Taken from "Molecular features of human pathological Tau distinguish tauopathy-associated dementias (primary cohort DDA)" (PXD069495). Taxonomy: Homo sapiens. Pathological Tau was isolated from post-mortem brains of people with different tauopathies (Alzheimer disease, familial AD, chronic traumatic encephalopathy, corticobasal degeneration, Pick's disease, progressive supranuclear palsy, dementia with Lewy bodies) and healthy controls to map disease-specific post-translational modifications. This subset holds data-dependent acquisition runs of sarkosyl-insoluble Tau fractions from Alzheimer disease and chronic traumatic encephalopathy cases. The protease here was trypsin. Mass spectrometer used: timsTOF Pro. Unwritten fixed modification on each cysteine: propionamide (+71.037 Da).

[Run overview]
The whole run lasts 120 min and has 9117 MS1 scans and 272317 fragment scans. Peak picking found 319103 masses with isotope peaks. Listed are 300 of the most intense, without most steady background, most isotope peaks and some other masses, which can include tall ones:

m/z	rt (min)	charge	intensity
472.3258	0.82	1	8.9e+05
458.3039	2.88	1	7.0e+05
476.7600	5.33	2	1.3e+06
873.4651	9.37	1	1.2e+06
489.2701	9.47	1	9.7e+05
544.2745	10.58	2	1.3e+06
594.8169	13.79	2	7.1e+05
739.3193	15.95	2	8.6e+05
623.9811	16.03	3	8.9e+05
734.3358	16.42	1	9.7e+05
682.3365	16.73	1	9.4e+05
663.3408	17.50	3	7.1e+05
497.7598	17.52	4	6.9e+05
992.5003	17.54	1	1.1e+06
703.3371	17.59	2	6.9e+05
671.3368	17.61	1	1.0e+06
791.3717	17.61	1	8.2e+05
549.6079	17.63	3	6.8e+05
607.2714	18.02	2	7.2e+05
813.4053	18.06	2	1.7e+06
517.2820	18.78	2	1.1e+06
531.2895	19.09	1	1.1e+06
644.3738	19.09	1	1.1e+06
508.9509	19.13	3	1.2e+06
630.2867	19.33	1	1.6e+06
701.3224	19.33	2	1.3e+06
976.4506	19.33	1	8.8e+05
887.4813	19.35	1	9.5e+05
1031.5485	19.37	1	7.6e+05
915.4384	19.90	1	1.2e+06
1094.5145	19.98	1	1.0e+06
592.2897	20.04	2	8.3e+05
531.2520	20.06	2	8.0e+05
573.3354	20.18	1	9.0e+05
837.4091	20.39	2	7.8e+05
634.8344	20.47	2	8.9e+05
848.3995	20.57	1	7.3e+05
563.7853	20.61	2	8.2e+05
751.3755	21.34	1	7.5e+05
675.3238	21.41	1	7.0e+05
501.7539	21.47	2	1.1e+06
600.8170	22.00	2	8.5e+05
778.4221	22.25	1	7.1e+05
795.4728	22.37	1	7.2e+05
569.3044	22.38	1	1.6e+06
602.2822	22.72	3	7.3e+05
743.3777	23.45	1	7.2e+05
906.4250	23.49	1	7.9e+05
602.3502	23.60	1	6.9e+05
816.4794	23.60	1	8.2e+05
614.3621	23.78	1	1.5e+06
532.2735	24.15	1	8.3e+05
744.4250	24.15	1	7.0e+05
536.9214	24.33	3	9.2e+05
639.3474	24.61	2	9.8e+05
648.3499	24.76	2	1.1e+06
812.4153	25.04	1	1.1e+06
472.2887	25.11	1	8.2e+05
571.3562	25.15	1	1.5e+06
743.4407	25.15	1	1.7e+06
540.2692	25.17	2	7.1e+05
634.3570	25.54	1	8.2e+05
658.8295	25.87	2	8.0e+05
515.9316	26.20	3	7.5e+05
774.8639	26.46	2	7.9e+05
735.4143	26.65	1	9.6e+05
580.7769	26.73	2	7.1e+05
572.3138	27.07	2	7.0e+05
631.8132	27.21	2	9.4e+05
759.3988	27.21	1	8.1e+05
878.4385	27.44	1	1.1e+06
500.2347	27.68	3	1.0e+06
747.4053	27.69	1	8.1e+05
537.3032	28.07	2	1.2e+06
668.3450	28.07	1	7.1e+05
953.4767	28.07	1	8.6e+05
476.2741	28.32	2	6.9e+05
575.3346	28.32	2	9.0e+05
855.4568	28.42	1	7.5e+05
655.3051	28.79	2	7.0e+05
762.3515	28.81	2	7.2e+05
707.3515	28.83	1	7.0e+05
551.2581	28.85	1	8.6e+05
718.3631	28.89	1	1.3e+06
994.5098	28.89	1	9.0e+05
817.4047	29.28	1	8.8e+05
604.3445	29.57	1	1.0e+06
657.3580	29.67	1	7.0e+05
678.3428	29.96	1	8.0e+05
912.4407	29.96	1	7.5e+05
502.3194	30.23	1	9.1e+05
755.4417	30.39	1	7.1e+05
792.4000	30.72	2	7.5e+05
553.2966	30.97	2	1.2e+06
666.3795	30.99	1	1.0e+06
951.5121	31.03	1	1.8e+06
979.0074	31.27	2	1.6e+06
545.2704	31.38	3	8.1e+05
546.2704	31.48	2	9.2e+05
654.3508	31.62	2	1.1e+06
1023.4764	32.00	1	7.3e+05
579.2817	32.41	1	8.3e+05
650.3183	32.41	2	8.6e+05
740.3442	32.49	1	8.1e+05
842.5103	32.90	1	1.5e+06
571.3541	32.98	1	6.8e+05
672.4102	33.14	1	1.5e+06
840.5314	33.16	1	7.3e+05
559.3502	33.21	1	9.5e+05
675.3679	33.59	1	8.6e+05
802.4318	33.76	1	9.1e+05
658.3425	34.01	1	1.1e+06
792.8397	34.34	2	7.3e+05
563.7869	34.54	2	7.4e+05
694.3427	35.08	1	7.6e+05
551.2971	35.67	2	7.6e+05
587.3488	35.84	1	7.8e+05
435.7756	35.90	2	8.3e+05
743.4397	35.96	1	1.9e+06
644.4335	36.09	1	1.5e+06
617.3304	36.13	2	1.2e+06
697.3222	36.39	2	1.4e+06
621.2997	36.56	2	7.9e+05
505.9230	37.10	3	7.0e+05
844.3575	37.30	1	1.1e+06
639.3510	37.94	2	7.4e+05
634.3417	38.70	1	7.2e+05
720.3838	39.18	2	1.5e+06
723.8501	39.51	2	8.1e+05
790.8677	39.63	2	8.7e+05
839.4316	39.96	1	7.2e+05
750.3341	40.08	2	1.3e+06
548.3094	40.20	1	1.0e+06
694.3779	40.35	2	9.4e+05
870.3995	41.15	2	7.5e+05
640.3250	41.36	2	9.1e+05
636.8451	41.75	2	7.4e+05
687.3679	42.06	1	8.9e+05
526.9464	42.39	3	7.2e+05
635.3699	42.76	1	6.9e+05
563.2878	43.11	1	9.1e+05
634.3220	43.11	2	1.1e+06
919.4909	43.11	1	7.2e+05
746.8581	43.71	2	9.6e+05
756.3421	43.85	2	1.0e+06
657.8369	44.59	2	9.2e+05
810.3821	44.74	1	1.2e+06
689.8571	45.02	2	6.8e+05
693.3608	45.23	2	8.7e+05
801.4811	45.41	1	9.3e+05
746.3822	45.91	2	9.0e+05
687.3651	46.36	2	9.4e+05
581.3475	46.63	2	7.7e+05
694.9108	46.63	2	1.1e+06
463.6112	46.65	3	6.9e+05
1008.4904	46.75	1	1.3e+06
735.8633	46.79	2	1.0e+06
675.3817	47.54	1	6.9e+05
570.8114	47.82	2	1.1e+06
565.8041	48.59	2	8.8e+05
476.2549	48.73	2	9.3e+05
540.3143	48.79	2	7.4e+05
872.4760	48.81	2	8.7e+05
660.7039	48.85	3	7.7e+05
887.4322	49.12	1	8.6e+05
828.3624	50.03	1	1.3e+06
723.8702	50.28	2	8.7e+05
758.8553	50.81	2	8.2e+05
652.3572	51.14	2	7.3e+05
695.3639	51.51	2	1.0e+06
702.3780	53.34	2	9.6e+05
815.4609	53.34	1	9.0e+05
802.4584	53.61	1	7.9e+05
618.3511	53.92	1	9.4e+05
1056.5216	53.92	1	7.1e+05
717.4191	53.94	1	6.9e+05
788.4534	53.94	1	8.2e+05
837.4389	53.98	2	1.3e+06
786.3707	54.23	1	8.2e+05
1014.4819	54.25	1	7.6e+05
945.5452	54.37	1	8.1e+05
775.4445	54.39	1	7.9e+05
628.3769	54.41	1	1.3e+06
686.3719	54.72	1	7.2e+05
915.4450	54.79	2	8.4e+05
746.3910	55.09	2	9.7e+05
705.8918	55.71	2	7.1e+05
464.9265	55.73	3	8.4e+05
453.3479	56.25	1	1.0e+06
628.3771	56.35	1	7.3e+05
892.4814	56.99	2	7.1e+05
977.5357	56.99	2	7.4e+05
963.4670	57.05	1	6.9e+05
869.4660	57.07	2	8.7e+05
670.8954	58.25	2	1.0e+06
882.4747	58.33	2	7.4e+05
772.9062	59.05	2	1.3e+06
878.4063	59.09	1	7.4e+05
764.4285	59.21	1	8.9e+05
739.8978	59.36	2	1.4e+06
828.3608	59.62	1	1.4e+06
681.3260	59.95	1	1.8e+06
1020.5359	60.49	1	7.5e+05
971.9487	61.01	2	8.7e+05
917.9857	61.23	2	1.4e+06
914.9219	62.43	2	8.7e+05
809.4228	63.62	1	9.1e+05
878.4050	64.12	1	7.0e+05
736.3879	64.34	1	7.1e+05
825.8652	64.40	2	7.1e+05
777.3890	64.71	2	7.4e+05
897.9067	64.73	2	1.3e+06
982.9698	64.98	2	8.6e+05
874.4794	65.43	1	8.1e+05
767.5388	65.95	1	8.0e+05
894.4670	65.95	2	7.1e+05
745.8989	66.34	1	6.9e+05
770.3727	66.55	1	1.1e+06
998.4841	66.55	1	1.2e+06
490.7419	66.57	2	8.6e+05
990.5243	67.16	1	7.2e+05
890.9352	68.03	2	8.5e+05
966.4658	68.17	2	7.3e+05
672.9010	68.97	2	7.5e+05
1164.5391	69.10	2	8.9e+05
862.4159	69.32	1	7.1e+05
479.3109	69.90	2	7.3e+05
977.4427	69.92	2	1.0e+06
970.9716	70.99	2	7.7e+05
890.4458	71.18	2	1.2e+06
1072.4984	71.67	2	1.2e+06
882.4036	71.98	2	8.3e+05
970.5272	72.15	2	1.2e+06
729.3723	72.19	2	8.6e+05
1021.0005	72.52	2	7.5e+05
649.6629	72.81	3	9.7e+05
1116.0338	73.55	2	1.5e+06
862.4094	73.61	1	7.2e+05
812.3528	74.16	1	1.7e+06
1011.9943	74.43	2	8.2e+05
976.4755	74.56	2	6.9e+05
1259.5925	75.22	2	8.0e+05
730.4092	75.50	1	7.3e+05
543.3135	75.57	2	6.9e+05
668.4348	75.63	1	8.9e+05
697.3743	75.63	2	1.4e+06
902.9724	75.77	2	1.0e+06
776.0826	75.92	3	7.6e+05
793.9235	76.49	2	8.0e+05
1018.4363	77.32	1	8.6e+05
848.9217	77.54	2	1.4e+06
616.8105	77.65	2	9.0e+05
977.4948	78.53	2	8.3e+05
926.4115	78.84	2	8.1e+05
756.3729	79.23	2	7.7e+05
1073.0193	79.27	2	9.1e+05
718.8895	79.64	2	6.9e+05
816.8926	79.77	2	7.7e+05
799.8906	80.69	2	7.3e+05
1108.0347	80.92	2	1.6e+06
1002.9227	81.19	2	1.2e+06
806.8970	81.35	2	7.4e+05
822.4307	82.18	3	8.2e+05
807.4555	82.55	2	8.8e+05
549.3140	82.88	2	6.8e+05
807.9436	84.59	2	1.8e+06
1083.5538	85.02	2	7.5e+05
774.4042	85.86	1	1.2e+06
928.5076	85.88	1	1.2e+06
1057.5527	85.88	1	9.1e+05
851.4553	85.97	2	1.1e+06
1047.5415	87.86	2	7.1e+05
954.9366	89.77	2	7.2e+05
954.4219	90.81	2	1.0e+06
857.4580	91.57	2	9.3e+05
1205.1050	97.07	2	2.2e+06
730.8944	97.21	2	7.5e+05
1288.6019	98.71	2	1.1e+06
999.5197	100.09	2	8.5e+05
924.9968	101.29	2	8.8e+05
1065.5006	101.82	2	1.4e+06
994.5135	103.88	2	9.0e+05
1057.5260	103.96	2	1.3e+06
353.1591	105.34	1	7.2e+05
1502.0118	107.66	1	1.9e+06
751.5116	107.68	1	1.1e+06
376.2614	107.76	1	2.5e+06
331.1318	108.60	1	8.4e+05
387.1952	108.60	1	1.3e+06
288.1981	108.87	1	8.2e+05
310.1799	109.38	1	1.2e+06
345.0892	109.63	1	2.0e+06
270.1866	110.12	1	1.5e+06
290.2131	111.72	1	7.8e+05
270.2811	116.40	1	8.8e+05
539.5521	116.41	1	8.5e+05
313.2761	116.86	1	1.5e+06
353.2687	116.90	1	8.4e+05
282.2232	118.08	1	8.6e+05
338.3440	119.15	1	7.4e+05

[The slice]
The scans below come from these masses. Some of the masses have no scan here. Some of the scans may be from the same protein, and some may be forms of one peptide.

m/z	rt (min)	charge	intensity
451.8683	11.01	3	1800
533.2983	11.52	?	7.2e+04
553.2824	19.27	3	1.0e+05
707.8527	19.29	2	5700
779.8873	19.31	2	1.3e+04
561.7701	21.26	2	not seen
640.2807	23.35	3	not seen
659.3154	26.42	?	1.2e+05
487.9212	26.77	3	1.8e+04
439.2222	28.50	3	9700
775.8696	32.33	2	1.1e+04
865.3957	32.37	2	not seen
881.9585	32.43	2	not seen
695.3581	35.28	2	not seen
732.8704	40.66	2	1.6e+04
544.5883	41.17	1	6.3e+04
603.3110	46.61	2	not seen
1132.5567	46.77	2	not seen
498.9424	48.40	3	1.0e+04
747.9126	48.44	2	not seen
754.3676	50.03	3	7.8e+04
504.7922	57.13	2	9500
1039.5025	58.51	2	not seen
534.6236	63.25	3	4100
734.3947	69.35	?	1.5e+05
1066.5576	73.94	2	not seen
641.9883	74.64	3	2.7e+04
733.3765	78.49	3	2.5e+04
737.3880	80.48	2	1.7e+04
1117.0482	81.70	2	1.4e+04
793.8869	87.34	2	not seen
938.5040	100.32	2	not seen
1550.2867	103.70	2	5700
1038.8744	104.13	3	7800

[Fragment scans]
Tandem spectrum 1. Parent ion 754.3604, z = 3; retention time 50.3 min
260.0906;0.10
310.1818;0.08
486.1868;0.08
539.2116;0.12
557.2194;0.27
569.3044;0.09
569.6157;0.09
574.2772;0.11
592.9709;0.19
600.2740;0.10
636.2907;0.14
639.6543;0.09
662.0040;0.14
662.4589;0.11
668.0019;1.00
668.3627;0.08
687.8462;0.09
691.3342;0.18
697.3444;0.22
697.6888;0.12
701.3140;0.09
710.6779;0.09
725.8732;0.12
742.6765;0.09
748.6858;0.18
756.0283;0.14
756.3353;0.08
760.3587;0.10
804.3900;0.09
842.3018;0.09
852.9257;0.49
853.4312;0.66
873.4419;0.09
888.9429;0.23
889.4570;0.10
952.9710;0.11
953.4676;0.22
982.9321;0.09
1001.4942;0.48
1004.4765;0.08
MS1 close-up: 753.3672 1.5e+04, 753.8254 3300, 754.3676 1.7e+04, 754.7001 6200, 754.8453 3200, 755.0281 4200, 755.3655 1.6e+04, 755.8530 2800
Ions assigned:
y2 +YK	310.18
y14 2+	804.39
y15 2+ +P	852.93
y17 2+ +EA	952.97
y18 2+ +P	1001.49
y18 3+	668.00
b3 +DGS	260.09
b5 +PE	486.19
b6 +A	557.22
y13-NH3 2+	760.36
b6-H2O	539.21
p-NH3 3+	748.69
y15 2+ isotope	853.43
y17 2+ isotope	953.47
Proposed peptide: DGSPEAPASPEREEVALSEYK
How sure: 90%
Competing matches: nothing close

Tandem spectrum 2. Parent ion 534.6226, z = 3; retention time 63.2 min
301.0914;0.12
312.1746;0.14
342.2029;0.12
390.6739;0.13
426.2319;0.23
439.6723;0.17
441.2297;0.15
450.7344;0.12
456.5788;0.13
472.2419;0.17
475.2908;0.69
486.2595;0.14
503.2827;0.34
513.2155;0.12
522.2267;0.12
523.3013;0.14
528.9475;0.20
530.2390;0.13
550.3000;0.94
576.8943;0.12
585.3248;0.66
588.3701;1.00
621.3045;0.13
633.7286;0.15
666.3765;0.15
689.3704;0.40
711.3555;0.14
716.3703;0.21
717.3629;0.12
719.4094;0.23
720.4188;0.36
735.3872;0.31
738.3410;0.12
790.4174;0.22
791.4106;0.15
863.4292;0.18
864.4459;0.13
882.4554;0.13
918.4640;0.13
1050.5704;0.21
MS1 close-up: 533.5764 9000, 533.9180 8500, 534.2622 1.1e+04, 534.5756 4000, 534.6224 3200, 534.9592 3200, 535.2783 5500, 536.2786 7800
Ions assigned:
y4	503.28
y5 +W	689.37
y6 +T	790.42
y7 +Q	918.46
b4	472.24
b5 +L	585.32
b9 2+	550.30
y4-NH3	486.26
y7-H2O 2+	450.73
b6-H2O	666.38
p-NH3 3+	528.95
int. LDL	342.20
int. QTWN	530.24
Proposed peptide: KDLDLVQTWNLEK
How sure: 99%
Competing matches: nothing close

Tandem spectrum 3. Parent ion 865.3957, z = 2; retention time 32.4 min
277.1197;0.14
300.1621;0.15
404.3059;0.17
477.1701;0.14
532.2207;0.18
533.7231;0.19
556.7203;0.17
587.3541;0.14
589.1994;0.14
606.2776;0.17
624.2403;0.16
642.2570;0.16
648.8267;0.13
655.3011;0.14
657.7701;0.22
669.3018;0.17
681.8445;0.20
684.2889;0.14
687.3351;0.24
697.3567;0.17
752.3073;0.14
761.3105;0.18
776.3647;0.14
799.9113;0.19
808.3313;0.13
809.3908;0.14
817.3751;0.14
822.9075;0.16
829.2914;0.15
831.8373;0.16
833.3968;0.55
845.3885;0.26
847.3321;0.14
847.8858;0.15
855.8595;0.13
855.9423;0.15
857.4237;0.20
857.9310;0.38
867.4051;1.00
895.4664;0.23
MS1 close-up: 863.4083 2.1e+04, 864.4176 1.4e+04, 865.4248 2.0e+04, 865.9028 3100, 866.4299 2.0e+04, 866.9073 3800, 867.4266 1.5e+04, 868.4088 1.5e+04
Ions assigned:
b4	477.17
b5 +F	624.24
b6 +H	761.31
b9 2+ +TSY	556.72
p-CH4SO 2+	833.40
Proposed peptide: M(ox)SQNFHTSYAETLGK
How sure: 90%
Competing matches: nothing close

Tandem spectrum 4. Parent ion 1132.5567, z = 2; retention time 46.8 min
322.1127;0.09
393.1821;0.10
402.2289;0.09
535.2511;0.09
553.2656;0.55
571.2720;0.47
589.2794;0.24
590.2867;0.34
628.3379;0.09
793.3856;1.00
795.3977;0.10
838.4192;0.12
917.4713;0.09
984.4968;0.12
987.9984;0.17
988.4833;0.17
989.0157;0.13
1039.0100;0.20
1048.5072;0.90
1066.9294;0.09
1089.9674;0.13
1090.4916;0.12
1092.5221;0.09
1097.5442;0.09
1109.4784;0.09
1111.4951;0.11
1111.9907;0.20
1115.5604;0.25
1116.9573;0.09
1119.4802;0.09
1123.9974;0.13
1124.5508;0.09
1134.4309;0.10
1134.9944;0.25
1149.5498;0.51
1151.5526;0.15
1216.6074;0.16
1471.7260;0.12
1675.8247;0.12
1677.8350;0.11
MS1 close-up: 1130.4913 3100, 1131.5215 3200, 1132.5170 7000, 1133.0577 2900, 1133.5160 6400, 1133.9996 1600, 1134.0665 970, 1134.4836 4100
Ions assigned:
y7	793.39
y10 +PGT	1048.51
y11 +T	1149.55
y17	1675.82
y17 2+	838.42
y20 2+ +PTT	988.00
b6	589.28
b12	1115.56
b13 +T	1216.61
b16 +PGT	1471.73
b6-H2O	571.27
b12-H2O	1097.54
Proposed peptide: TSTPTTPGSTAITPGTPPSYSSR
How sure: 60%
Competing matches: nothing close

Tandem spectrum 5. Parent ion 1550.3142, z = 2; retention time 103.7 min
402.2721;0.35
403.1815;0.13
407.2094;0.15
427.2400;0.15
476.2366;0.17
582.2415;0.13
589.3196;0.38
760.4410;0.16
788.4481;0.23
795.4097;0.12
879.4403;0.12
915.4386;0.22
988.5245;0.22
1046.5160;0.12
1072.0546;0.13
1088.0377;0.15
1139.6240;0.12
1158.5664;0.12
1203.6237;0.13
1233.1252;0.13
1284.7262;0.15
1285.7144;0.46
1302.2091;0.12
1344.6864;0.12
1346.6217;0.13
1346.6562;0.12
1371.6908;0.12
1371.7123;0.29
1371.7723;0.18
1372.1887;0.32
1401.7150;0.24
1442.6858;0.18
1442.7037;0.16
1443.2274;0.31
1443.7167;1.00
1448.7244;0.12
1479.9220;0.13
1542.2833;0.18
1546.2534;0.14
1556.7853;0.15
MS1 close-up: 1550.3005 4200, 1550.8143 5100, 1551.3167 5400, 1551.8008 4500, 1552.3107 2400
Ions assigned:
y4	402.27
y8	788.45
y10 +AE	988.52
b11	1046.52
b14 +LLE	1401.72
b10-NH3	915.44
Proposed peptide: LSNVSSSGSINLLESPQLATLAEDVTAALAK
How sure: 60%
Competing matches: nothing close

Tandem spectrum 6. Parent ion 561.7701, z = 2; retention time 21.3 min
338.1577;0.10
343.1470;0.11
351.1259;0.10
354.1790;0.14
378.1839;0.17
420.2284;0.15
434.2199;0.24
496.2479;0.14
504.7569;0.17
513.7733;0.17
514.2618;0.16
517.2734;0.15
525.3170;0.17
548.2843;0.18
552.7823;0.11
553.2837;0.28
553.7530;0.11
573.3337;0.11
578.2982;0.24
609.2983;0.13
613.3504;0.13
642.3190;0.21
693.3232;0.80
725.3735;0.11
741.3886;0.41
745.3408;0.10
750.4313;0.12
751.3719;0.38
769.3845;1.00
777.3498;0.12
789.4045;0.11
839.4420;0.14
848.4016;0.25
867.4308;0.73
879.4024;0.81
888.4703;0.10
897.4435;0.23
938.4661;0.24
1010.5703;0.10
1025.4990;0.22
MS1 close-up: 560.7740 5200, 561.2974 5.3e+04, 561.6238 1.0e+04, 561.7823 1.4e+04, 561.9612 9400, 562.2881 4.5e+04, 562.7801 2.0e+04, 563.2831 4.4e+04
Ions assigned:
y3 +CGK	378.18
y5 +TV	578.30
y6 +D	693.32
y7 +W	879.40
b6	745.34
y6-H2O 2+	338.16
Proposed peptide: DKWDTVCGK
How sure: 99%
Competing matches: nothing close

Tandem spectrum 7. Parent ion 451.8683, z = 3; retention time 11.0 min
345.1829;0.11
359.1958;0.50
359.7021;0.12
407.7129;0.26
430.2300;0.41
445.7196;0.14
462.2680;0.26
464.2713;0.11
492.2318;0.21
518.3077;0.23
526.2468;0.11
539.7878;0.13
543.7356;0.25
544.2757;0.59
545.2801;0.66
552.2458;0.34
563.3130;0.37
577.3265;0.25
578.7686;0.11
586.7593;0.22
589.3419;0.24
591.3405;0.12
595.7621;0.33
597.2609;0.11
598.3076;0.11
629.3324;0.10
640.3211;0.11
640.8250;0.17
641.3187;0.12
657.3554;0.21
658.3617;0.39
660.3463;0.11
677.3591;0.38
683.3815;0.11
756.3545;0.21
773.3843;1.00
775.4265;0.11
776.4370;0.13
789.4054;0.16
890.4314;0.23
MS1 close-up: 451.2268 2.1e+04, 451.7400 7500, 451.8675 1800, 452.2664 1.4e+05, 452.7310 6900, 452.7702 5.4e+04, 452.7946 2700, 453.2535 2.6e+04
Ions assigned:
y4	462.27
y5 +T	563.31
y6 +N	677.36
y7 2+ +H	407.71
y9 2+ +CD	552.25
y10 2+ +S	595.76
y9-NH3 2+	543.74
y10-H2O 2+	586.76
Proposed peptide: YSCDHNTSLSR
How sure: 99%
Competing matches: nothing close

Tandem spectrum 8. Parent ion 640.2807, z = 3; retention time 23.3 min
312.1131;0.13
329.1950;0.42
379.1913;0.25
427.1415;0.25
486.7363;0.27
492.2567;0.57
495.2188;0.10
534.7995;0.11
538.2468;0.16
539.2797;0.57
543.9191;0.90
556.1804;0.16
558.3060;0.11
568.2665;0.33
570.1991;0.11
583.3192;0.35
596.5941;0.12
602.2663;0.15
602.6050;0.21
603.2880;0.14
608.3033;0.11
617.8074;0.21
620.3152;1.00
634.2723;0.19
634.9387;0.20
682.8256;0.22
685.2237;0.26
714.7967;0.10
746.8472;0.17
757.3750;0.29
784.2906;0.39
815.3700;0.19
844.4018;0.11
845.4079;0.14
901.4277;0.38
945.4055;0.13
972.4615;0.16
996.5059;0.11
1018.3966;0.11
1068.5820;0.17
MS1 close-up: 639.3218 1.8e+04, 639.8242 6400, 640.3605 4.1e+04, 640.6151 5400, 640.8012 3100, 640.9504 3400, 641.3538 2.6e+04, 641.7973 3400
Ions assigned:
y3 +PGR	329.20
y4 +Y	492.26
y5 +Q	620.32
y6 +H	757.38
y6 2+	379.19
y7 +S	844.40
y8 +G	901.43
y9 +A	972.46
y9 2+	486.74
y10 2+ +Y	568.27
y11 2+ +V	617.81
y13 2+ +EE	746.85
y14 2+ +H	815.37
y14 3+	543.92
b3 +DCH	427.14
b4 +E	556.18
b5 +E	685.22
b6 +V	784.29
b8 +YA	1018.40
y5-NH3	603.29
p-H2O 3+	634.27
int. CH	312.11
int. HEEV	495.22
int. CHEE	570.20
Proposed peptide: DCHEEVYAGSHQYPGR
How sure: 99%
Competing matches: nothing close

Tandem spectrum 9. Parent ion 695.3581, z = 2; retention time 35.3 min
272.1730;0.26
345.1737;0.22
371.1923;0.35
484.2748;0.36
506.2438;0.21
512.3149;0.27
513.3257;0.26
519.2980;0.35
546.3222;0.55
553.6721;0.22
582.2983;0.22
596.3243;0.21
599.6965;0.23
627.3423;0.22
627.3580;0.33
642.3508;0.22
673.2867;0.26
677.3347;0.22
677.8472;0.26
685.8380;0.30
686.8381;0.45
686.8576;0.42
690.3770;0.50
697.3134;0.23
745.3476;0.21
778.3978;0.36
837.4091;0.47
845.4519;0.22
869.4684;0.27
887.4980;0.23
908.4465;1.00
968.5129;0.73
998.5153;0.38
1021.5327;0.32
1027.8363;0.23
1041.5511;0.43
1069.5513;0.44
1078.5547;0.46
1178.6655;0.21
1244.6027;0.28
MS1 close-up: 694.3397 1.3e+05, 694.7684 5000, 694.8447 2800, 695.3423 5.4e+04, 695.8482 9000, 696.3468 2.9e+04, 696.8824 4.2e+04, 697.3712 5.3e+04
Ions assigned:
b4	512.31
b7 +EEV	869.47
b8 +E	998.52
b9 +A	1069.55
a9	1041.55
p-NH3 2+	686.84
Proposed peptide: LRLEEEVEACK
How sure: 90%
Competing matches: nothing close

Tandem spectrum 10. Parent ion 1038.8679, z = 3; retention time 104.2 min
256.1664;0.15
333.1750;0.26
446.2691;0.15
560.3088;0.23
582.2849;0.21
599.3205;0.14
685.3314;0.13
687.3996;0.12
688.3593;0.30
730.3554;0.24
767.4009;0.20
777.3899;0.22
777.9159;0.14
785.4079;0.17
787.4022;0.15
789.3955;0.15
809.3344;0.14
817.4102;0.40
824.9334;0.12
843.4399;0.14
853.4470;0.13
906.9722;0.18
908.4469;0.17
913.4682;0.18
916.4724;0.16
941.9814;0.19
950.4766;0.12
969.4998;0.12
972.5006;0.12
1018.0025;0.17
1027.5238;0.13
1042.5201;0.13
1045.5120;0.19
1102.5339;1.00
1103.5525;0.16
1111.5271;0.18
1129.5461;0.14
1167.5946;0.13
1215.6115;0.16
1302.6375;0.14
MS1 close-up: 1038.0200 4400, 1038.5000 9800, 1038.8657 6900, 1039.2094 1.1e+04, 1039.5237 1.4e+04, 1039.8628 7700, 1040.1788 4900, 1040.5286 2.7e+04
Ions assigned:
y3 +EGK	333.18
y4 +L	446.27
y5 +N	560.31
y6 +Q	688.36
y7 +E	817.41
y8 +V	916.47
y9 +E	1045.51
y10 +G	1102.53
y11 +I	1215.61
y12 +S	1302.64
b3 +AIA	256.17
b6 +QSQ	599.32
b8 +SV	785.41
b9 +Q	913.47
b10 +E	1042.52
b11 +S	1129.55
y9-H2O	1027.52
b6-NH3	582.28
b8-H2O	767.40
b11-H2O	1111.53
Proposed peptide: AIAQSQSVQESLESLLQSIGEVEQNLEGK
How sure: 99%
Competing matches: nothing close

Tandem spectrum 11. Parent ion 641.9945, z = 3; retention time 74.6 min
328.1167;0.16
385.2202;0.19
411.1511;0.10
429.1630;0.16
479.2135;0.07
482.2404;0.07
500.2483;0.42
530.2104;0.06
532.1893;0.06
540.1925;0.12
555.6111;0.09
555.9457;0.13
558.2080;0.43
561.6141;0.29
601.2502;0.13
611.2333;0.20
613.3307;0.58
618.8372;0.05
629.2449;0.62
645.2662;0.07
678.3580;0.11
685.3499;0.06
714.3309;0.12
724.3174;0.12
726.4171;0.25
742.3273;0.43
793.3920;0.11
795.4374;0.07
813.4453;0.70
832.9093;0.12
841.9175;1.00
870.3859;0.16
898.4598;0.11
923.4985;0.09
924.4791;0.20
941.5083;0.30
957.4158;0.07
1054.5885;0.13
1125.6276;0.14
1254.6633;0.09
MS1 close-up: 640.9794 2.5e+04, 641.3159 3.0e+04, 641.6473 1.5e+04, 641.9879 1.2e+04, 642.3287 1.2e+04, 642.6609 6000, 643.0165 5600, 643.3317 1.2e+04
Ions assigned:
y3 +THK	385.22
y4 +D	500.25
y5 +I	613.33
y6 +L	726.42
y7 +S	813.45
y8 +Q	941.51
y9 +L	1054.59
y10 +A	1125.63
y11 +E	1254.66
y12 2+ +T	678.36
y14 2+ +DD	793.39
y15 2+ +P	841.92
y15 3+	561.61
y16 2+ +L	898.46
b9	870.39
y4-H2O	482.24
y7-H2O	795.44
y8-H2O	923.50
y8-NH3	924.48
y11-H2O 2+	618.84
y15-H2O 2+	832.91
int. PDD	328.12
int. PDDT	429.16
int. PDDTE	558.21
int. PDDTEA	629.24
Proposed peptide: GALPDDTEALQSLIDTHK
How sure: 99%
Competing matches: nothing close

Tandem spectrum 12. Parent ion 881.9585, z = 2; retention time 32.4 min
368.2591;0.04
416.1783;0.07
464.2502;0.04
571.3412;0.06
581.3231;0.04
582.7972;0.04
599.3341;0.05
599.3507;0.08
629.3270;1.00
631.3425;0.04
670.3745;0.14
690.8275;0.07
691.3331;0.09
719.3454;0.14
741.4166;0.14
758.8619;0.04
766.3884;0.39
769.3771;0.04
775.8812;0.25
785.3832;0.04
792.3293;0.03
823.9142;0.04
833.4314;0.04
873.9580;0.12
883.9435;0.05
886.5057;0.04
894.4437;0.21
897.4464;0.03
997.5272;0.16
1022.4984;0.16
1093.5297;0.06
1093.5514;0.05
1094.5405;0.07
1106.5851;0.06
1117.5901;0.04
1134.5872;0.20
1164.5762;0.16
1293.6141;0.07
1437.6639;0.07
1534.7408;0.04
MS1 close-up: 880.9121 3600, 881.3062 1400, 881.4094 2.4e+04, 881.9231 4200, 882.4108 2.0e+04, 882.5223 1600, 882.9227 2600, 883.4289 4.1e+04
Ions assigned:
y5	629.33
y6 +H	766.39
y7 +Q	894.44
y8 +Q	1022.50
y9 +A	1093.53
y10 +A	1164.58
y10 2+	582.80
y11 +E	1293.61
y12 2+ +S	690.83
y13 +G	1437.66
y13 2+	719.35
y14 2+ +L	775.88
b6	599.33
b7 +A	670.37
b8 +A	741.42
b10 +QQ	997.53
b11 +H	1134.59
y15-NH3 2+	823.91
b6-H2O	581.32
a6	571.34
y12 2+ isotope	691.33
y9 isotope	1094.54
Proposed peptide: VILGSEAAQQHPEEVR
How sure: 99%
Competing matches: nothing close

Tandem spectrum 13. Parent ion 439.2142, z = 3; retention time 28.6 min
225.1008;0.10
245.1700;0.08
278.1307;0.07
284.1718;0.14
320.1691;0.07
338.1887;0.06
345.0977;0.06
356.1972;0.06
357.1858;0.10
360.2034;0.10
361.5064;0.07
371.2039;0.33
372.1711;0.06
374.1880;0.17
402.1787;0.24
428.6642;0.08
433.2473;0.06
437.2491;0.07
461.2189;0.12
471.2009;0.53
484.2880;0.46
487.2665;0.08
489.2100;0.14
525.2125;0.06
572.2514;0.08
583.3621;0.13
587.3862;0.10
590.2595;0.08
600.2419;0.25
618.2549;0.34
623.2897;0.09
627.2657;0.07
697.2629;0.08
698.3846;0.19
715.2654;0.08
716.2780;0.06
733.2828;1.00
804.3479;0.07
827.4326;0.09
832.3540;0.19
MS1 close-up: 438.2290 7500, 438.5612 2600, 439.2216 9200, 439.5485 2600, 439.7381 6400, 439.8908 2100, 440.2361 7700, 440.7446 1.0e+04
Ions assigned:
y2 +HK	284.17
y3 +S	371.20
y4 +I	484.29
y5 +V	583.36
y6 +D	698.38
y7 +E	827.43
b5	489.21
b6 +E	618.25
b7 +D	733.28
b8 +V	832.35
b4-H2O	402.18
b5-H2O	471.20
b6-H2O	600.24
b7-H2O	715.27
a5	461.22
a6	590.26
int. SH	225.10
int. VISH	437.25
Proposed peptide: QGSFS(-h2o)EDVISHK
How sure: 60%
Competing matches: QGS(-h2o)FSEDVISHK, probability 20%; QGSFSE(-h2o)DVISHK, probability 5%
The site of the modification is ambiguous.

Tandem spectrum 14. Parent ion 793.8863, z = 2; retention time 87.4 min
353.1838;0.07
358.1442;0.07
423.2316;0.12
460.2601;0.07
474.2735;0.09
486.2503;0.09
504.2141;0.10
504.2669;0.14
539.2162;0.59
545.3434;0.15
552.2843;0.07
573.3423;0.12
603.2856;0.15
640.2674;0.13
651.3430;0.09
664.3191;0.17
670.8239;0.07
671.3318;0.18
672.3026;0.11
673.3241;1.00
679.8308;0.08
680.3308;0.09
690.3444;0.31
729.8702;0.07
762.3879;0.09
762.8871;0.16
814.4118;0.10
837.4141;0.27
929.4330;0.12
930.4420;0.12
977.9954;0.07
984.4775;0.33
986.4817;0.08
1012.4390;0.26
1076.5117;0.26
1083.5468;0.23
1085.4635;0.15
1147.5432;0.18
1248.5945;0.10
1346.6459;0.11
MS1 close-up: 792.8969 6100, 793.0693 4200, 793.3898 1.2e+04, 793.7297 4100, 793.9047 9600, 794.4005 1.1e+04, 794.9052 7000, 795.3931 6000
Ions assigned:
y4	504.27
y5 +W	690.34
y6 +F	837.41
y7 +F	984.48
y8 +V	1083.55
y10 2+ +QM(ox)	679.83
b4	504.21
b5 +V	603.29
y4-H2O	486.25
y5-NH3	673.32
y10-H2O 2+	670.82
y10 2+ isotope	680.33
Proposed peptide: LDQM(ox)VFFWEDIK
How sure: 99%
Competing matches: nothing close
Probable second peptide in the scan: ELPTAFDYVEFTR (2+, m/z 794.39): y5 651.34, y6 814.41, y7 929.43, y8 1076.51, y9 1147.54, y10 1248.59

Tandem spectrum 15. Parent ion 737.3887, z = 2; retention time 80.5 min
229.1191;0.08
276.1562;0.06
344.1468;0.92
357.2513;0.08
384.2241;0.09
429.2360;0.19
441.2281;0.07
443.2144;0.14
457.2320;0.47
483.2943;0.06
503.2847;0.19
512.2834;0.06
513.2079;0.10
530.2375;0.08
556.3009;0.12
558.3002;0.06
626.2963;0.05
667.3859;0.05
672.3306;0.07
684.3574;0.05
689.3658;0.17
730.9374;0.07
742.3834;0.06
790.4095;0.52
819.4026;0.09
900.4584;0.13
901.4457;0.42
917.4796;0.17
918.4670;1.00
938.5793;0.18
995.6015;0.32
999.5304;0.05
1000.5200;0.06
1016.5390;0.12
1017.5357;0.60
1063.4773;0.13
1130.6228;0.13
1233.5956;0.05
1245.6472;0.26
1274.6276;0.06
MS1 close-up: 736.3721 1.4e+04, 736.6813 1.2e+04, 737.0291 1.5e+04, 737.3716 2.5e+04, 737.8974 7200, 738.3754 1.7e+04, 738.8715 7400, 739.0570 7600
Compared with scan 2, the neutral mass is about 128.08 Da lighter. Recurring here: that scan's y4, y5, y6 and y7. Moved by the same mass: that scan's b5 to 457.23 (b4 here).
Ions assigned:
y2 +EK	276.16
y4 +NL	503.28
y5 +W	689.37
y6 +T	790.41
y7 +Q	918.47
y8 +V	1017.54
y9 +L	1130.62
y10 +D	1245.65
b2 +DL	229.12
b3 +D	344.15
b4 +L	457.23
b5 +V	556.30
b6 +Q	684.36
y5-NH3	672.33
y7-H2O	900.46
y7-NH3	901.45
y8-H2O	999.53
y8-NH3	1000.52
a4	429.24
int. QTWN	530.24
Proposed peptide: DLDLVQTWNLEK
How sure: 99%
Competing matches: nothing close

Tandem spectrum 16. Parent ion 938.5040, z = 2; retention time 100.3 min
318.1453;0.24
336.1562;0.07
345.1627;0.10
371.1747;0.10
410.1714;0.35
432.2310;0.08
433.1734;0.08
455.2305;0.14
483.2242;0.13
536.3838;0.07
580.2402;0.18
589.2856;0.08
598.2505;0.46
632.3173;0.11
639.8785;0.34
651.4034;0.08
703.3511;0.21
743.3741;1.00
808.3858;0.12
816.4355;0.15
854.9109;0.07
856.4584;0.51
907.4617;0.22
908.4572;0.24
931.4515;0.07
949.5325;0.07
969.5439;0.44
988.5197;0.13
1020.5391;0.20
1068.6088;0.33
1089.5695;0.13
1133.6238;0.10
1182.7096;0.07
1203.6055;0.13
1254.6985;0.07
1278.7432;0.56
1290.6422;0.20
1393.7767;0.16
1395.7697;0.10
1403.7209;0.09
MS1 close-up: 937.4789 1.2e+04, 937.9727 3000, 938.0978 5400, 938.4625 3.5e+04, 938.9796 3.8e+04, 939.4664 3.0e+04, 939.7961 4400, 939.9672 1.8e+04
Ions assigned:
y6	743.37
y7 +L	856.46
y8 +L	969.54
y9 +V	1068.61
y11 +PI	1278.74
y11 2+	639.88
y12 +D	1393.78
b3 +STF	336.16
b4 +F	483.22
b5 +D	598.25
b7 +PI	808.39
b8 +V	907.46
b9 +L	1020.54
b10 +L	1133.62
b3-H2O	318.15
b5-H2O	580.24
a4	455.23
int. FFD	410.17
int. PIVLL	536.38
b8 isotope	908.46
Proposed peptide: STFFDPIVLLPCDLPK
How sure: 90%
Competing matches: nothing close

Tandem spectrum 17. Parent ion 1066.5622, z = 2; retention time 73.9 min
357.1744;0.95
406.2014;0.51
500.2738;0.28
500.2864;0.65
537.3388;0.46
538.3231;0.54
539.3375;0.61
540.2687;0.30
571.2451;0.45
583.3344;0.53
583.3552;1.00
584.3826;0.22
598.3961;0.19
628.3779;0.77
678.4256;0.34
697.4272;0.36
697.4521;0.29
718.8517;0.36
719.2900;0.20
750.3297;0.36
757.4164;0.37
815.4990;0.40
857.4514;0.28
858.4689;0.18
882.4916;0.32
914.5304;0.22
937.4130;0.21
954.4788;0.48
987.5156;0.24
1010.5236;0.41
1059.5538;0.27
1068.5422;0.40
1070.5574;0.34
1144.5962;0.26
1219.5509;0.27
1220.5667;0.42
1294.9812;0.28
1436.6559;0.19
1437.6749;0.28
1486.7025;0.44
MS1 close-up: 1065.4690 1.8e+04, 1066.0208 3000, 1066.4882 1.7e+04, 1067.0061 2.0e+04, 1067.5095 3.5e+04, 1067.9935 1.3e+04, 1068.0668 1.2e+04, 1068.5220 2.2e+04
Ions assigned:
y4	500.29
y5 +K	628.38
y6 +E	757.42
y7 +T	858.47
y8 +E	987.52
y12	1436.66
y12 2+	718.85
b6	583.36
b9 +IFA	914.53
b7-H2O	678.43
b10-H2O	1070.56
b14-H2O	1486.70
int. LGAD	357.17
Proposed peptide: ILGADLIFACGETEKPEVR
How sure: 90%
Competing matches: nothing close

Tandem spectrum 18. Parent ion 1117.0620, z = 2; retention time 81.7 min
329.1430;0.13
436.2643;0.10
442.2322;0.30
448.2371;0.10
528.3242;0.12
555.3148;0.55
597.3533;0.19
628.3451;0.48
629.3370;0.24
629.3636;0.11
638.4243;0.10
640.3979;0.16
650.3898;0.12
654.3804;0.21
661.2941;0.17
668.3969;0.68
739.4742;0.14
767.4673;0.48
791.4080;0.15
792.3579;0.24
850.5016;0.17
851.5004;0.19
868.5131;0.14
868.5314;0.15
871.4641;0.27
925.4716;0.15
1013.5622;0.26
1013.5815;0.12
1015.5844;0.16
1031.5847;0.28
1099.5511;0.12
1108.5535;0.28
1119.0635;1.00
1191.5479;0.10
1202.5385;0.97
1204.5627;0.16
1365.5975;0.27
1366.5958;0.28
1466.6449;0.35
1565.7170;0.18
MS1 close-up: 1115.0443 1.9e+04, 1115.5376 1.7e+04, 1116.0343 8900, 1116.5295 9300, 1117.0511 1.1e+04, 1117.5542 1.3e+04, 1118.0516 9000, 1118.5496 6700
Ions assigned:
y10	1202.54
y11 +Y	1365.60
y12 +T	1466.64
y13 +V	1565.72
b5	442.23
b6 +L	555.31
b7 +L	668.40
b8 +V	767.47
b9 +T	868.51
b10 +Y	1031.58
b7-H2O	650.39
b9-H2O	850.50
b10-H2O	1013.56
a7	640.40
a8	739.47
p-NH3 2+	1108.55
int. QEA	329.14
b9-H2O isotope	851.50
y11 isotope	1366.60
Proposed peptide: EALAGLLVTYPNSQEAENWK
How sure: 90%
Competing matches: nothing close

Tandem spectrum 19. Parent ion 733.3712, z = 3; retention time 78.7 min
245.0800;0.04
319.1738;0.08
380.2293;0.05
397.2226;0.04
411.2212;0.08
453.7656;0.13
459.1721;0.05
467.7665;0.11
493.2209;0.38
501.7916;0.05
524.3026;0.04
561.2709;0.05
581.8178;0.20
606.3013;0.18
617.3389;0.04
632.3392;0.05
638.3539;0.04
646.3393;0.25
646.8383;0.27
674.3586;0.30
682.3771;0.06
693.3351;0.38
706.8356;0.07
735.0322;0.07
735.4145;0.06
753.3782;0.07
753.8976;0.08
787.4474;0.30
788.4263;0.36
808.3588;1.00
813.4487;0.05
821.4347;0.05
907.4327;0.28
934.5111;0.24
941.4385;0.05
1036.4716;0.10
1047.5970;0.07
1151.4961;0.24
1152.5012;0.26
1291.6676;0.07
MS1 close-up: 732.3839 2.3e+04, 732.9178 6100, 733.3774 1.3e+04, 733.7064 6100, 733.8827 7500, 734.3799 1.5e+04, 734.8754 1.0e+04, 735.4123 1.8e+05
Ions assigned:
y3 +GSR	319.17
y4 +C	493.22
y5 +L	606.30
y6 +S	693.34
y7 +D	808.36
y8 +V	907.43
y9 +E	1036.47
y10 +D	1151.50
b5	561.27
b6 +I	674.36
b7 +I	787.45
b8 +F	934.51
b8 2+	467.77
b9 +I	1047.60
b9 2+	524.30
b10 2+ +D	581.82
b11 +E	1291.67
b11 2+	646.34
b13 2+ +VD	753.38
int. DEVD	459.17
b11 2+ isotope	646.84
y10 isotope	1152.50
Proposed peptide: (pyro)-QHKPSIIFIDEVDSLCGSR
How sure: 99%
Competing matches: nothing close

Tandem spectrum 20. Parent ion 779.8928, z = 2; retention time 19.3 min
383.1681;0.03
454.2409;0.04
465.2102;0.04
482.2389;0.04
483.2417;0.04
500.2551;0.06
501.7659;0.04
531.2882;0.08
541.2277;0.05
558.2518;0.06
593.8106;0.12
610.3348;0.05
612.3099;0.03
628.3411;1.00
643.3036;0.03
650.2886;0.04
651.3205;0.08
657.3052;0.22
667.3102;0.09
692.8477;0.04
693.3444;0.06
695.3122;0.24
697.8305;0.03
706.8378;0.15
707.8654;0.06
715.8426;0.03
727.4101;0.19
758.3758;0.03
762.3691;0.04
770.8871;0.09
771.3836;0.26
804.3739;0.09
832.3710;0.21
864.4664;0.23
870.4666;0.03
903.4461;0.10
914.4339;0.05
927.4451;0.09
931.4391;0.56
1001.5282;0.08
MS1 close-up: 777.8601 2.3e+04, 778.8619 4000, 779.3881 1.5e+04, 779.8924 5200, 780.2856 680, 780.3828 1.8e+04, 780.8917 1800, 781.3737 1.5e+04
Ions assigned:
y6	531.29
y7 +P	628.34
y8 +V	727.41
y9 +H	864.47
y10 +H	1001.53
y12 2+ +NA	593.81
y13 2+ +D	651.32
y14 2+ +L	707.87
b6	558.25
b7 +H	695.31
b8 +H	832.37
b9 +V	931.44
b14 2+	657.31
b15 2+ +V	706.84
b6-NH3	541.23
b15-H2O 2+	697.83
a8	804.37
a9	903.45
p-H2O 2+	770.89
p-NH3 2+	771.38
int. PGGGN	383.17
int. PGGGNV	482.24
Proposed peptide: GSLDNAHHVPGGGNVK
How sure: 99%
Competing matches: nothing close

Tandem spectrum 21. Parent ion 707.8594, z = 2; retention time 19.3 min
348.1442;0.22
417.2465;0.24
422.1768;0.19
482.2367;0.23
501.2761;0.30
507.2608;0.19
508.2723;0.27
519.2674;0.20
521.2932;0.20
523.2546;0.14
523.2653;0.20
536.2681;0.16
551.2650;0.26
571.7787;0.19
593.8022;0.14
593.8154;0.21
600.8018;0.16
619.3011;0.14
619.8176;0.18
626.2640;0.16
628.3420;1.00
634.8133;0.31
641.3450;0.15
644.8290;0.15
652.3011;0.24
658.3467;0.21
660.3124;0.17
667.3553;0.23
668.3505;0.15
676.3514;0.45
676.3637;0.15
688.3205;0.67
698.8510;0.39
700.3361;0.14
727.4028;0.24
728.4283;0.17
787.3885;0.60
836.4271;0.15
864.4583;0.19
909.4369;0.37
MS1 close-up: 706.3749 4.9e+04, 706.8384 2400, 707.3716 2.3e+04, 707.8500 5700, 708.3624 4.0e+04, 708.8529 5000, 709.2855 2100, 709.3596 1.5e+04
Relative to scan 20, this peptide measures about 144.07 Da lighter. The two peak together, so the shorter may have broken off the longer in the ion source. Shared peaks include scan 20's y7, y8, y9 and y12 2+. Moved by the same mass, divided by the ion's charge: scan 20's b8 to 688.32 (b6 here), b9 to 787.39 (b7 here), b15 2+ to 634.81 (b13 2+ here).
Ions assigned:
y4	417.25
y7 +PGG	628.34
y8 +V	727.40
y9 +H	864.46
y10 2+ +H	501.28
y12 2+ +NA	593.80
b5	551.27
b6 +H	688.32
b7 +V	787.39
b13 2+	634.81
a5	523.27
p-H2O 2+	698.85
int. PGGGNV	482.24
Proposed peptide: LDNAHHVPGGGNVK
How sure: 99%
Competing matches: nothing close

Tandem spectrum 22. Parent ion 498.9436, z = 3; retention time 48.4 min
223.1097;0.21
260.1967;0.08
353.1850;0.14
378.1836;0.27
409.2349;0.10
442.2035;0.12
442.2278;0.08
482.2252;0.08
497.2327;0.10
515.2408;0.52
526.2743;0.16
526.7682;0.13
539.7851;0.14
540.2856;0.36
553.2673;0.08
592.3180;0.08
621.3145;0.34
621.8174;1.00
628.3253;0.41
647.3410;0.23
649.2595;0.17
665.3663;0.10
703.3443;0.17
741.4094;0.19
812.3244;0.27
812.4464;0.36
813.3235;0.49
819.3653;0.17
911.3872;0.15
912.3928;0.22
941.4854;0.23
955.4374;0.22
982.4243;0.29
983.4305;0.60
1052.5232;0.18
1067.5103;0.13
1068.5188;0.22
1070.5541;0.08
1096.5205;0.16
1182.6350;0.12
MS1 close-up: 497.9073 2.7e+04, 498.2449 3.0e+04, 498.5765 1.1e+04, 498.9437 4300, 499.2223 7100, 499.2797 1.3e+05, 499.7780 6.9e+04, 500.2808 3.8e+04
Ions assigned:
y3 +CGK	378.18
y4 +H	515.24
y5 +L	628.33
y6 +L	741.41
y7 +A	812.45
y8 +E	941.49
y10 +LQ	1182.64
y4-H2O	497.23
y9-NH3	1052.52
y9-H2O 2+	526.27
y9-NH3 2+	526.77
y11-NH3 2+	647.34
b6-H2O	665.37
int. LQEA	442.23
Proposed peptide: IAQLQEALLHCGK
How sure: 99%
Competing matches: nothing close

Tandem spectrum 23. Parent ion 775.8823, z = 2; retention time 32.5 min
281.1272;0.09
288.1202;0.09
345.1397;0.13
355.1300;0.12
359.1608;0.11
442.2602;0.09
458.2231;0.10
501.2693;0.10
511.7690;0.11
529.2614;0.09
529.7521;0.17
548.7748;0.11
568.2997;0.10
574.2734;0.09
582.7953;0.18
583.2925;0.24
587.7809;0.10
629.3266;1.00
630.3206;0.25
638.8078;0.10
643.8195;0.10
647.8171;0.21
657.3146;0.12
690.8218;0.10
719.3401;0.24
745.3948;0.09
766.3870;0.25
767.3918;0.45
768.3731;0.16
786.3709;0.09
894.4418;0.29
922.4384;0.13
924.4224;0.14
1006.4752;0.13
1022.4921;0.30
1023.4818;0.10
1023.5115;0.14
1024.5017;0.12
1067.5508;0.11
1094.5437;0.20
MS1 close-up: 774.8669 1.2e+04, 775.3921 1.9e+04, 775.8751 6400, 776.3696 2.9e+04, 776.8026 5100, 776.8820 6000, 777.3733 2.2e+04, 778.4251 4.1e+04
Relative to scan 12, this peptide measures about 212.15 Da lighter. Shared peaks include that scan's y5, y6, y7, y8, y10 2+, y12 2+ and y13 2+. Shifted by that mass: that scan's b7 to 458.22 (b5 here), b8 to 529.26 (b6 here), b11 to 922.44 (b9 here).
Ions assigned:
y5	629.33
y6 +H	766.39
y7 +Q	894.44
y8 +Q	1022.49
y10 2+ +AA	582.80
y12 2+ +SE	690.82
y13 2+ +G	719.34
b5	458.22
b6 +A	529.26
b7 +Q	657.31
b9 +QH	922.44
y10-NH3 2+	574.27
y11-NH3 2+	638.81
a6	501.27
int. SEA	288.12
int. GSEA	345.14
y10 2+ isotope	583.29
Proposed peptide: LGSEAAQQHPEEVR
How sure: 99%
Competing matches: nothing close

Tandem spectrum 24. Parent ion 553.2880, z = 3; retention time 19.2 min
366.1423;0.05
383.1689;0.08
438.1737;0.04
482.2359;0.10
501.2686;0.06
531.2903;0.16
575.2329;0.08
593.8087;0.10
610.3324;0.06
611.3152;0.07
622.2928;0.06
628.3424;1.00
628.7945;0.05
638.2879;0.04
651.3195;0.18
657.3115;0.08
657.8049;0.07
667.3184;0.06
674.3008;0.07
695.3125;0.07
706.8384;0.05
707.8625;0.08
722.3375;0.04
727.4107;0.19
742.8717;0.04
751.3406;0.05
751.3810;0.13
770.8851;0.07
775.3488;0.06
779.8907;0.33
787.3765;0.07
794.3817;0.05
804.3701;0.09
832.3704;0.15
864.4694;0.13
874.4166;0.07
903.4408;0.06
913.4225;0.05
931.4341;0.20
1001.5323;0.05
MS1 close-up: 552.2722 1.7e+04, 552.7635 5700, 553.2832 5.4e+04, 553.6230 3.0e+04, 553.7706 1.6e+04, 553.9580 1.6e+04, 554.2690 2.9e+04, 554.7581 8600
Relative to scan 20, this peptide measures about 99.07 Da heavier. The peaks in common include that scan's y6, y7, y8, y9, y10, y12 2+, y13 2+ and y14 2+. Moved by the same mass, divided by the ion's charge: scan 20's b7 to 794.38 (b8 here), b8 to 931.43 (b9 here), b14 2+ to 706.84 (b15 2+ here).
Ions assigned:
y6	531.29
y7 +P	628.34
y8 +V	727.41
y9 +H	864.47
y10 +H	1001.53
y10 2+	501.27
y12 2+ +NA	593.81
y13 2+ +D	651.32
y14 2+ +L	707.86
y15 2+ +S	751.38
y16 2+ +G	779.89
b8	794.38
b9 +H	931.43
b15 2+	706.84
y7-NH3	611.32
y15-NH3 2+	742.87
y16-H2O 2+	770.89
b9-H2O	913.42
a9	903.44
int. PGGGN	383.17
int. DNAH	438.17
int. PGGGNV	482.24
Proposed peptide: VGSLDNAHHVPGGGNVK
How sure: 99%
Competing matches: nothing close

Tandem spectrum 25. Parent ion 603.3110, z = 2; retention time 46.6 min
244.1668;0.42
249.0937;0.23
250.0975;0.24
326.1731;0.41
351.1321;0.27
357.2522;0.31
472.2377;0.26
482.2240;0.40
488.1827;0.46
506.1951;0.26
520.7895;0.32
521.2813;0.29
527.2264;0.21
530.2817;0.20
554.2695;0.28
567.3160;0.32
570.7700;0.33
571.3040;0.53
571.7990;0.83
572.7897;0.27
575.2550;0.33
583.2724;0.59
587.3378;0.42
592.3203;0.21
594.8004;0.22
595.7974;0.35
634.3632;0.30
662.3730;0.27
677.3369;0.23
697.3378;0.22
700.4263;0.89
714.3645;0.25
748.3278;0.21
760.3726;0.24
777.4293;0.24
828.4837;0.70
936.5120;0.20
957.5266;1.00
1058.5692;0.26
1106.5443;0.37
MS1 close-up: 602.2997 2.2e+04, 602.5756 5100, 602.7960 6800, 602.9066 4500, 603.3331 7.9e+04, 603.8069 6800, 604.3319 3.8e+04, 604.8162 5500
Ions assigned:
y2 +PK	244.17
y3 +I	357.25
y5 +ET	587.34
y6 +L	700.43
y7 +Q	828.48
y8 +E	957.53
y9 +T	1058.57
b2 +M(ox)T	249.09
b4 +EQ	506.20
b6 +LE	748.33
y9-H2O 2+	520.79
y9-NH3 2+	521.28
b4-H2O	488.18
p-NH3 2+	594.80
Proposed peptide: M(ox)TEQLETIPK
How sure: 99%
Competing matches: nothing close

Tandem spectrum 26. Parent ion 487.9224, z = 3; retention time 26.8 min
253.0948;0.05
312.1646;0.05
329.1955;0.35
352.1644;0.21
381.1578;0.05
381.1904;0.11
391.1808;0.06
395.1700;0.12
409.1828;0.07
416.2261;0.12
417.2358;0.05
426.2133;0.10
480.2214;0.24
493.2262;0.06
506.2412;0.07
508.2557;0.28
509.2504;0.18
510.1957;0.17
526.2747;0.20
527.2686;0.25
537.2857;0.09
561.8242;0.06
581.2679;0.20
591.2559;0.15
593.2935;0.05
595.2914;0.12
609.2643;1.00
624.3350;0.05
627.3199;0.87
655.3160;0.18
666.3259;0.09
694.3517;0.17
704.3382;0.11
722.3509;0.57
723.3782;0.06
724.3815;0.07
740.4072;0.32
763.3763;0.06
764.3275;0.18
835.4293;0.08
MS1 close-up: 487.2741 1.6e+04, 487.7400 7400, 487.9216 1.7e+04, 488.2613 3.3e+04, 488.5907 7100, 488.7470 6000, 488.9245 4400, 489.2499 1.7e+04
Ions assigned:
y3 +PGR	329.20
y5 +QS(-h2o)	526.27
y6 +T	627.32
y7 +I	740.41
y12 2+	624.34
b3 +VDH	352.16
b4 +G	409.18
b5 +A	480.22
b6 +E	609.26
b7 +I	722.35
b8 +I	835.43
y3-NH3	312.16
y4-NH3	381.19
y5-H2O	508.26
y5-NH3	509.25
y7-NH3	723.38
b6-H2O	591.26
b7-H2O	704.34
a6	581.27
a7	694.35
int. DH	253.09
int. HGAE	395.17
Proposed peptide: VDHGAEIITQS(-h2o)PGR
How sure: 50%
Competing matches: VDHGAEIIT(-h2o)QSPGR, probability 25%
The site of the modification is ambiguous.

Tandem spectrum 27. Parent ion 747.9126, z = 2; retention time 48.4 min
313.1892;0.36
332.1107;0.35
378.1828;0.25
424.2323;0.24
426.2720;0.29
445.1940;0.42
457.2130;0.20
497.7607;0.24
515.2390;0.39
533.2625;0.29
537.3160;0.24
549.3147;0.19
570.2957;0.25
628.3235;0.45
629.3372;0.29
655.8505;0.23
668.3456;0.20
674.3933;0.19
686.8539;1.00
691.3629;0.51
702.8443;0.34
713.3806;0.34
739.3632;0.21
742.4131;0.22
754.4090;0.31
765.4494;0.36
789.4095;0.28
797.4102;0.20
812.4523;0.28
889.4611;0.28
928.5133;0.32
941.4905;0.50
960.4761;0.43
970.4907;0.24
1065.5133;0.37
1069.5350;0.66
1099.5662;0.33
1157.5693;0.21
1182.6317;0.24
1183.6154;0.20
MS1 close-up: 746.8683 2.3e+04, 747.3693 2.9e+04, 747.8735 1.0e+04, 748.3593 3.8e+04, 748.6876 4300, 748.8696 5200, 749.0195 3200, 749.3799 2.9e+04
Same neutral mass as scan 22, in a different charge state and at about the same time. The peaks in common include scan 22's y3, y4, y5, y7, y8 and y10.
Ions assigned:
y3 +CGK	378.18
y4 +H	515.24
y5 +L	628.32
y7 +AL	812.45
y8 +E	941.49
y9 +Q	1069.54
y10 +L	1182.63
y11 2+ +Q	655.85
y12 2+ +A	691.36
b3 +IAQ	313.19
b4 +L	426.27
b7 +QEA	754.41
Proposed peptide: IAQLQEALLHCGK
How sure: 99%
Competing matches: nothing close

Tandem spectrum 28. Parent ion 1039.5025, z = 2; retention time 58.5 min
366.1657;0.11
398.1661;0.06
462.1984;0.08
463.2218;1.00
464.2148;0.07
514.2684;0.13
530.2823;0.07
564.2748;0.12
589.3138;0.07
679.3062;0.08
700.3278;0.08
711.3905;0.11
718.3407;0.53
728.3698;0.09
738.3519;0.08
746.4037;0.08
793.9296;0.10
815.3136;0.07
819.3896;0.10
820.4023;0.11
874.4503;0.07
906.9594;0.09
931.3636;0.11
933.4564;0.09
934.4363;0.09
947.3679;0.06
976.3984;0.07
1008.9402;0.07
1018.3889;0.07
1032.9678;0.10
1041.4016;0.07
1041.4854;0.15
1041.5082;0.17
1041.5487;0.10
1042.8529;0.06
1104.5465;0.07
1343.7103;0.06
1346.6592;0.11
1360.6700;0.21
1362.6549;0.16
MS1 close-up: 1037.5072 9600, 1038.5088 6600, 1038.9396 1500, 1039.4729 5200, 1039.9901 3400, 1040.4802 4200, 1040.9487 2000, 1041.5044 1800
Ions assigned:
y3 +PSY	366.17
y4 +P	463.22
y5 +T	564.27
y7 +PG	718.34
y8 +T	819.39
y11 +TAI	1104.55
b15	1360.67
y7-H2O	700.33
Proposed peptide: SGTSTPTTPGSTAITPGTPPSY
How sure: 90%
Competing matches: nothing close

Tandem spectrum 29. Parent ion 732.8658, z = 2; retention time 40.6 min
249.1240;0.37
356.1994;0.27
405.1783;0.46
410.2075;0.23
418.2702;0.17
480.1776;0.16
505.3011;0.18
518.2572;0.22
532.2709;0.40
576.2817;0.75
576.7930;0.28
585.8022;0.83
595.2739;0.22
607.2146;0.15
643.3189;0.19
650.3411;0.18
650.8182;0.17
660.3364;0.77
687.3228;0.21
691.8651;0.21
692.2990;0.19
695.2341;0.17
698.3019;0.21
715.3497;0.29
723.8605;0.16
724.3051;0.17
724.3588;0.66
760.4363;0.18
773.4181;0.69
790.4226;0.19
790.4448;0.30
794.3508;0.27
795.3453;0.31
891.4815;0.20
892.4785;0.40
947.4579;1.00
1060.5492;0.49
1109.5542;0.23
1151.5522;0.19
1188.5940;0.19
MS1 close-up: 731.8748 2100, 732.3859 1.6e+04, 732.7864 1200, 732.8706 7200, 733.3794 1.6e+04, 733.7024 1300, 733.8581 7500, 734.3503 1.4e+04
Ions assigned:
y4	532.27
y5 +Q	660.34
y6 +L	773.42
y7 +C	947.46
y8 +L	1060.55
y9 +Q	1188.59
b3 +FEQ	405.18
b4 +L	518.26
b5 +C	692.30
y9-H2O 2+	585.80
y10-NH3 2+	650.82
a2	249.12
p-H2O 2+	723.86
p-NH3 2+	724.36
Proposed peptide: FEQLCLQQQEK
How sure: 99%
Competing matches: nothing close

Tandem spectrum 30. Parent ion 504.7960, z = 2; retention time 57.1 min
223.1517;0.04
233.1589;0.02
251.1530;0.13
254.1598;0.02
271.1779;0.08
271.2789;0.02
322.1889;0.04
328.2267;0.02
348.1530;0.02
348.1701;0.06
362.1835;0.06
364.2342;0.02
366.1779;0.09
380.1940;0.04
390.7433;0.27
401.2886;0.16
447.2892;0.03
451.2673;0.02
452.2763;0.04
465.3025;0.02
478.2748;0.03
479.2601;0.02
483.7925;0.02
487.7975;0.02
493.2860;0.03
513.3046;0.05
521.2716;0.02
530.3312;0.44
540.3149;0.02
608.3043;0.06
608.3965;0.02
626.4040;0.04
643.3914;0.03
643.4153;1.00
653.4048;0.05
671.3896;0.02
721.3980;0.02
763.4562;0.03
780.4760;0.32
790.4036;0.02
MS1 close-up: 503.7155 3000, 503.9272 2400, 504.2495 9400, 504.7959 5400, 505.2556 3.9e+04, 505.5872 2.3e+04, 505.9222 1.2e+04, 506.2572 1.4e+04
Ions assigned:
y3 +ILR	401.29
y4 +E	530.33
y5 +L	643.42
y6 +H	780.48
y6 2+	390.74
y7 2+ +L	447.29
b3 +DLH	366.18
b4 +L	479.26
b5 +E	608.30
b6 +I	721.40
y2-NH3	271.18
y4-NH3	513.30
y6-NH3	763.46
b3-H2O	348.17
a4	451.27
int. LH	251.15
int. HLE-H2O	362.18
int. LHL	364.23
int. HLE	380.19
Proposed peptide: DLHLEILR
How sure: 99%
Competing matches: nothing close

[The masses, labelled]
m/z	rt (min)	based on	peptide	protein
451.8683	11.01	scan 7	YSCDHNTSLSR	MACF1
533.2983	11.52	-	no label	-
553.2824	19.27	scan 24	VGSLDNAHHVPGGGNVK	MAP2
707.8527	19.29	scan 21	LDNAHHVPGGGNVK	MAP2
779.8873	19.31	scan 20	GSLDNAHHVPGGGNVK	MAP2
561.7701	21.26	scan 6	DKWDTVCGK	MACF1
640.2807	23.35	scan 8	DCHEEVYAGSHQYPGR	ACBD3
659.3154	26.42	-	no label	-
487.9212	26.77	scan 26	VDHGAEIITQS(-h2o)PGR (uncertain)	MAP2, if the peptide is right
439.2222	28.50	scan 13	QGSFS(-h2o)EDVISHK (site uncertain)	MACF1
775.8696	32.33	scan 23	LGSEAAQQHPEEVR	DPP3
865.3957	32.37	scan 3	M(ox)SQNFHTSYAETLGK	MACF1
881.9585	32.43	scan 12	VILGSEAAQQHPEEVR	DPP3
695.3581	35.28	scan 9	LRLEEEVEACK	MACF1
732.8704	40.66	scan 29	FEQLCLQQQEK	MACF1
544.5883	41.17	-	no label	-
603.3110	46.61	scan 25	M(ox)TEQLETIPK	MAP2
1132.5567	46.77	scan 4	TSTPTTPGSTAITPGTPPSYSSR (uncertain)	MAP2, if the peptide is right
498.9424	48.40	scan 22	IAQLQEALLHCGK	MACF1
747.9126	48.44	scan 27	IAQLQEALLHCGK	MACF1
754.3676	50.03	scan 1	DGSPEAPASPEREEVALSEYK	MAP2
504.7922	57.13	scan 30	DLHLEILR	CCDC92B
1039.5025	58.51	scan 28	SGTSTPTTPGSTAITPGTPPSY	MAP2
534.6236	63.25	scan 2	KDLDLVQTWNLEK	MACF1
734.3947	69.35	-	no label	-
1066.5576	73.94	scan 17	ILGADLIFACGETEKPEVR	MACF1
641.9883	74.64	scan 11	GALPDDTEALQSLIDTHK	MACF1
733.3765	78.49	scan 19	(pyro)-QHKPSIIFIDEVDSLCGSR	VPS4A
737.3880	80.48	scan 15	DLDLVQTWNLEK	MACF1
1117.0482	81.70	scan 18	EALAGLLVTYPNSQEAENWK	MACF1
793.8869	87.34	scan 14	LDQM(ox)VFFWEDIK	MACF1
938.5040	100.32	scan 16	STFFDPIVLLPCDLPK	LPCAT4
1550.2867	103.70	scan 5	LSNVSSSGSINLLESPQLATLAEDVTAALAK (uncertain)	MAP2, if the peptide is right
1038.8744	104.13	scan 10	AIAQSQSVQESLESLLQSIGEVEQNLEGK	MACF1

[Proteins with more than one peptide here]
- Scans 1, 20, 21, 24, 25 and 28: 6 peptides of Microtubule-associated protein 2 (MAP2, P11137). These scans cover residues 1345-1365, 1400-1409, 1588-1609 and 1740-1756 of its 1827 residues. Scans 4, 5 and 26 may belong here too.
- Scans 2, 3, 6, 7, 9, 10, 11, 13, 14, 15, 17, 18, 22, 27 and 29: 14 peptides of Microtubule-actin cross-linking factor 1, isoforms 1/2/3/4/5 (MACF1, Q9UPN3). These scans cover residues 646-660, 813-823, 965-977, 1016-1026, 3925-3936, 4110-4138, 4202-4212, 4529-4548, 5336-5348, 5978-5989, 6066-6084, 6640-6648 and 6796-6813 of its 7388 residues.
- Scans 12 and 23: 2 peptides of Dipeptidyl peptidase 3 (DPP3, Q9NY33). These scans cover residues 126-141 of its 737 residues.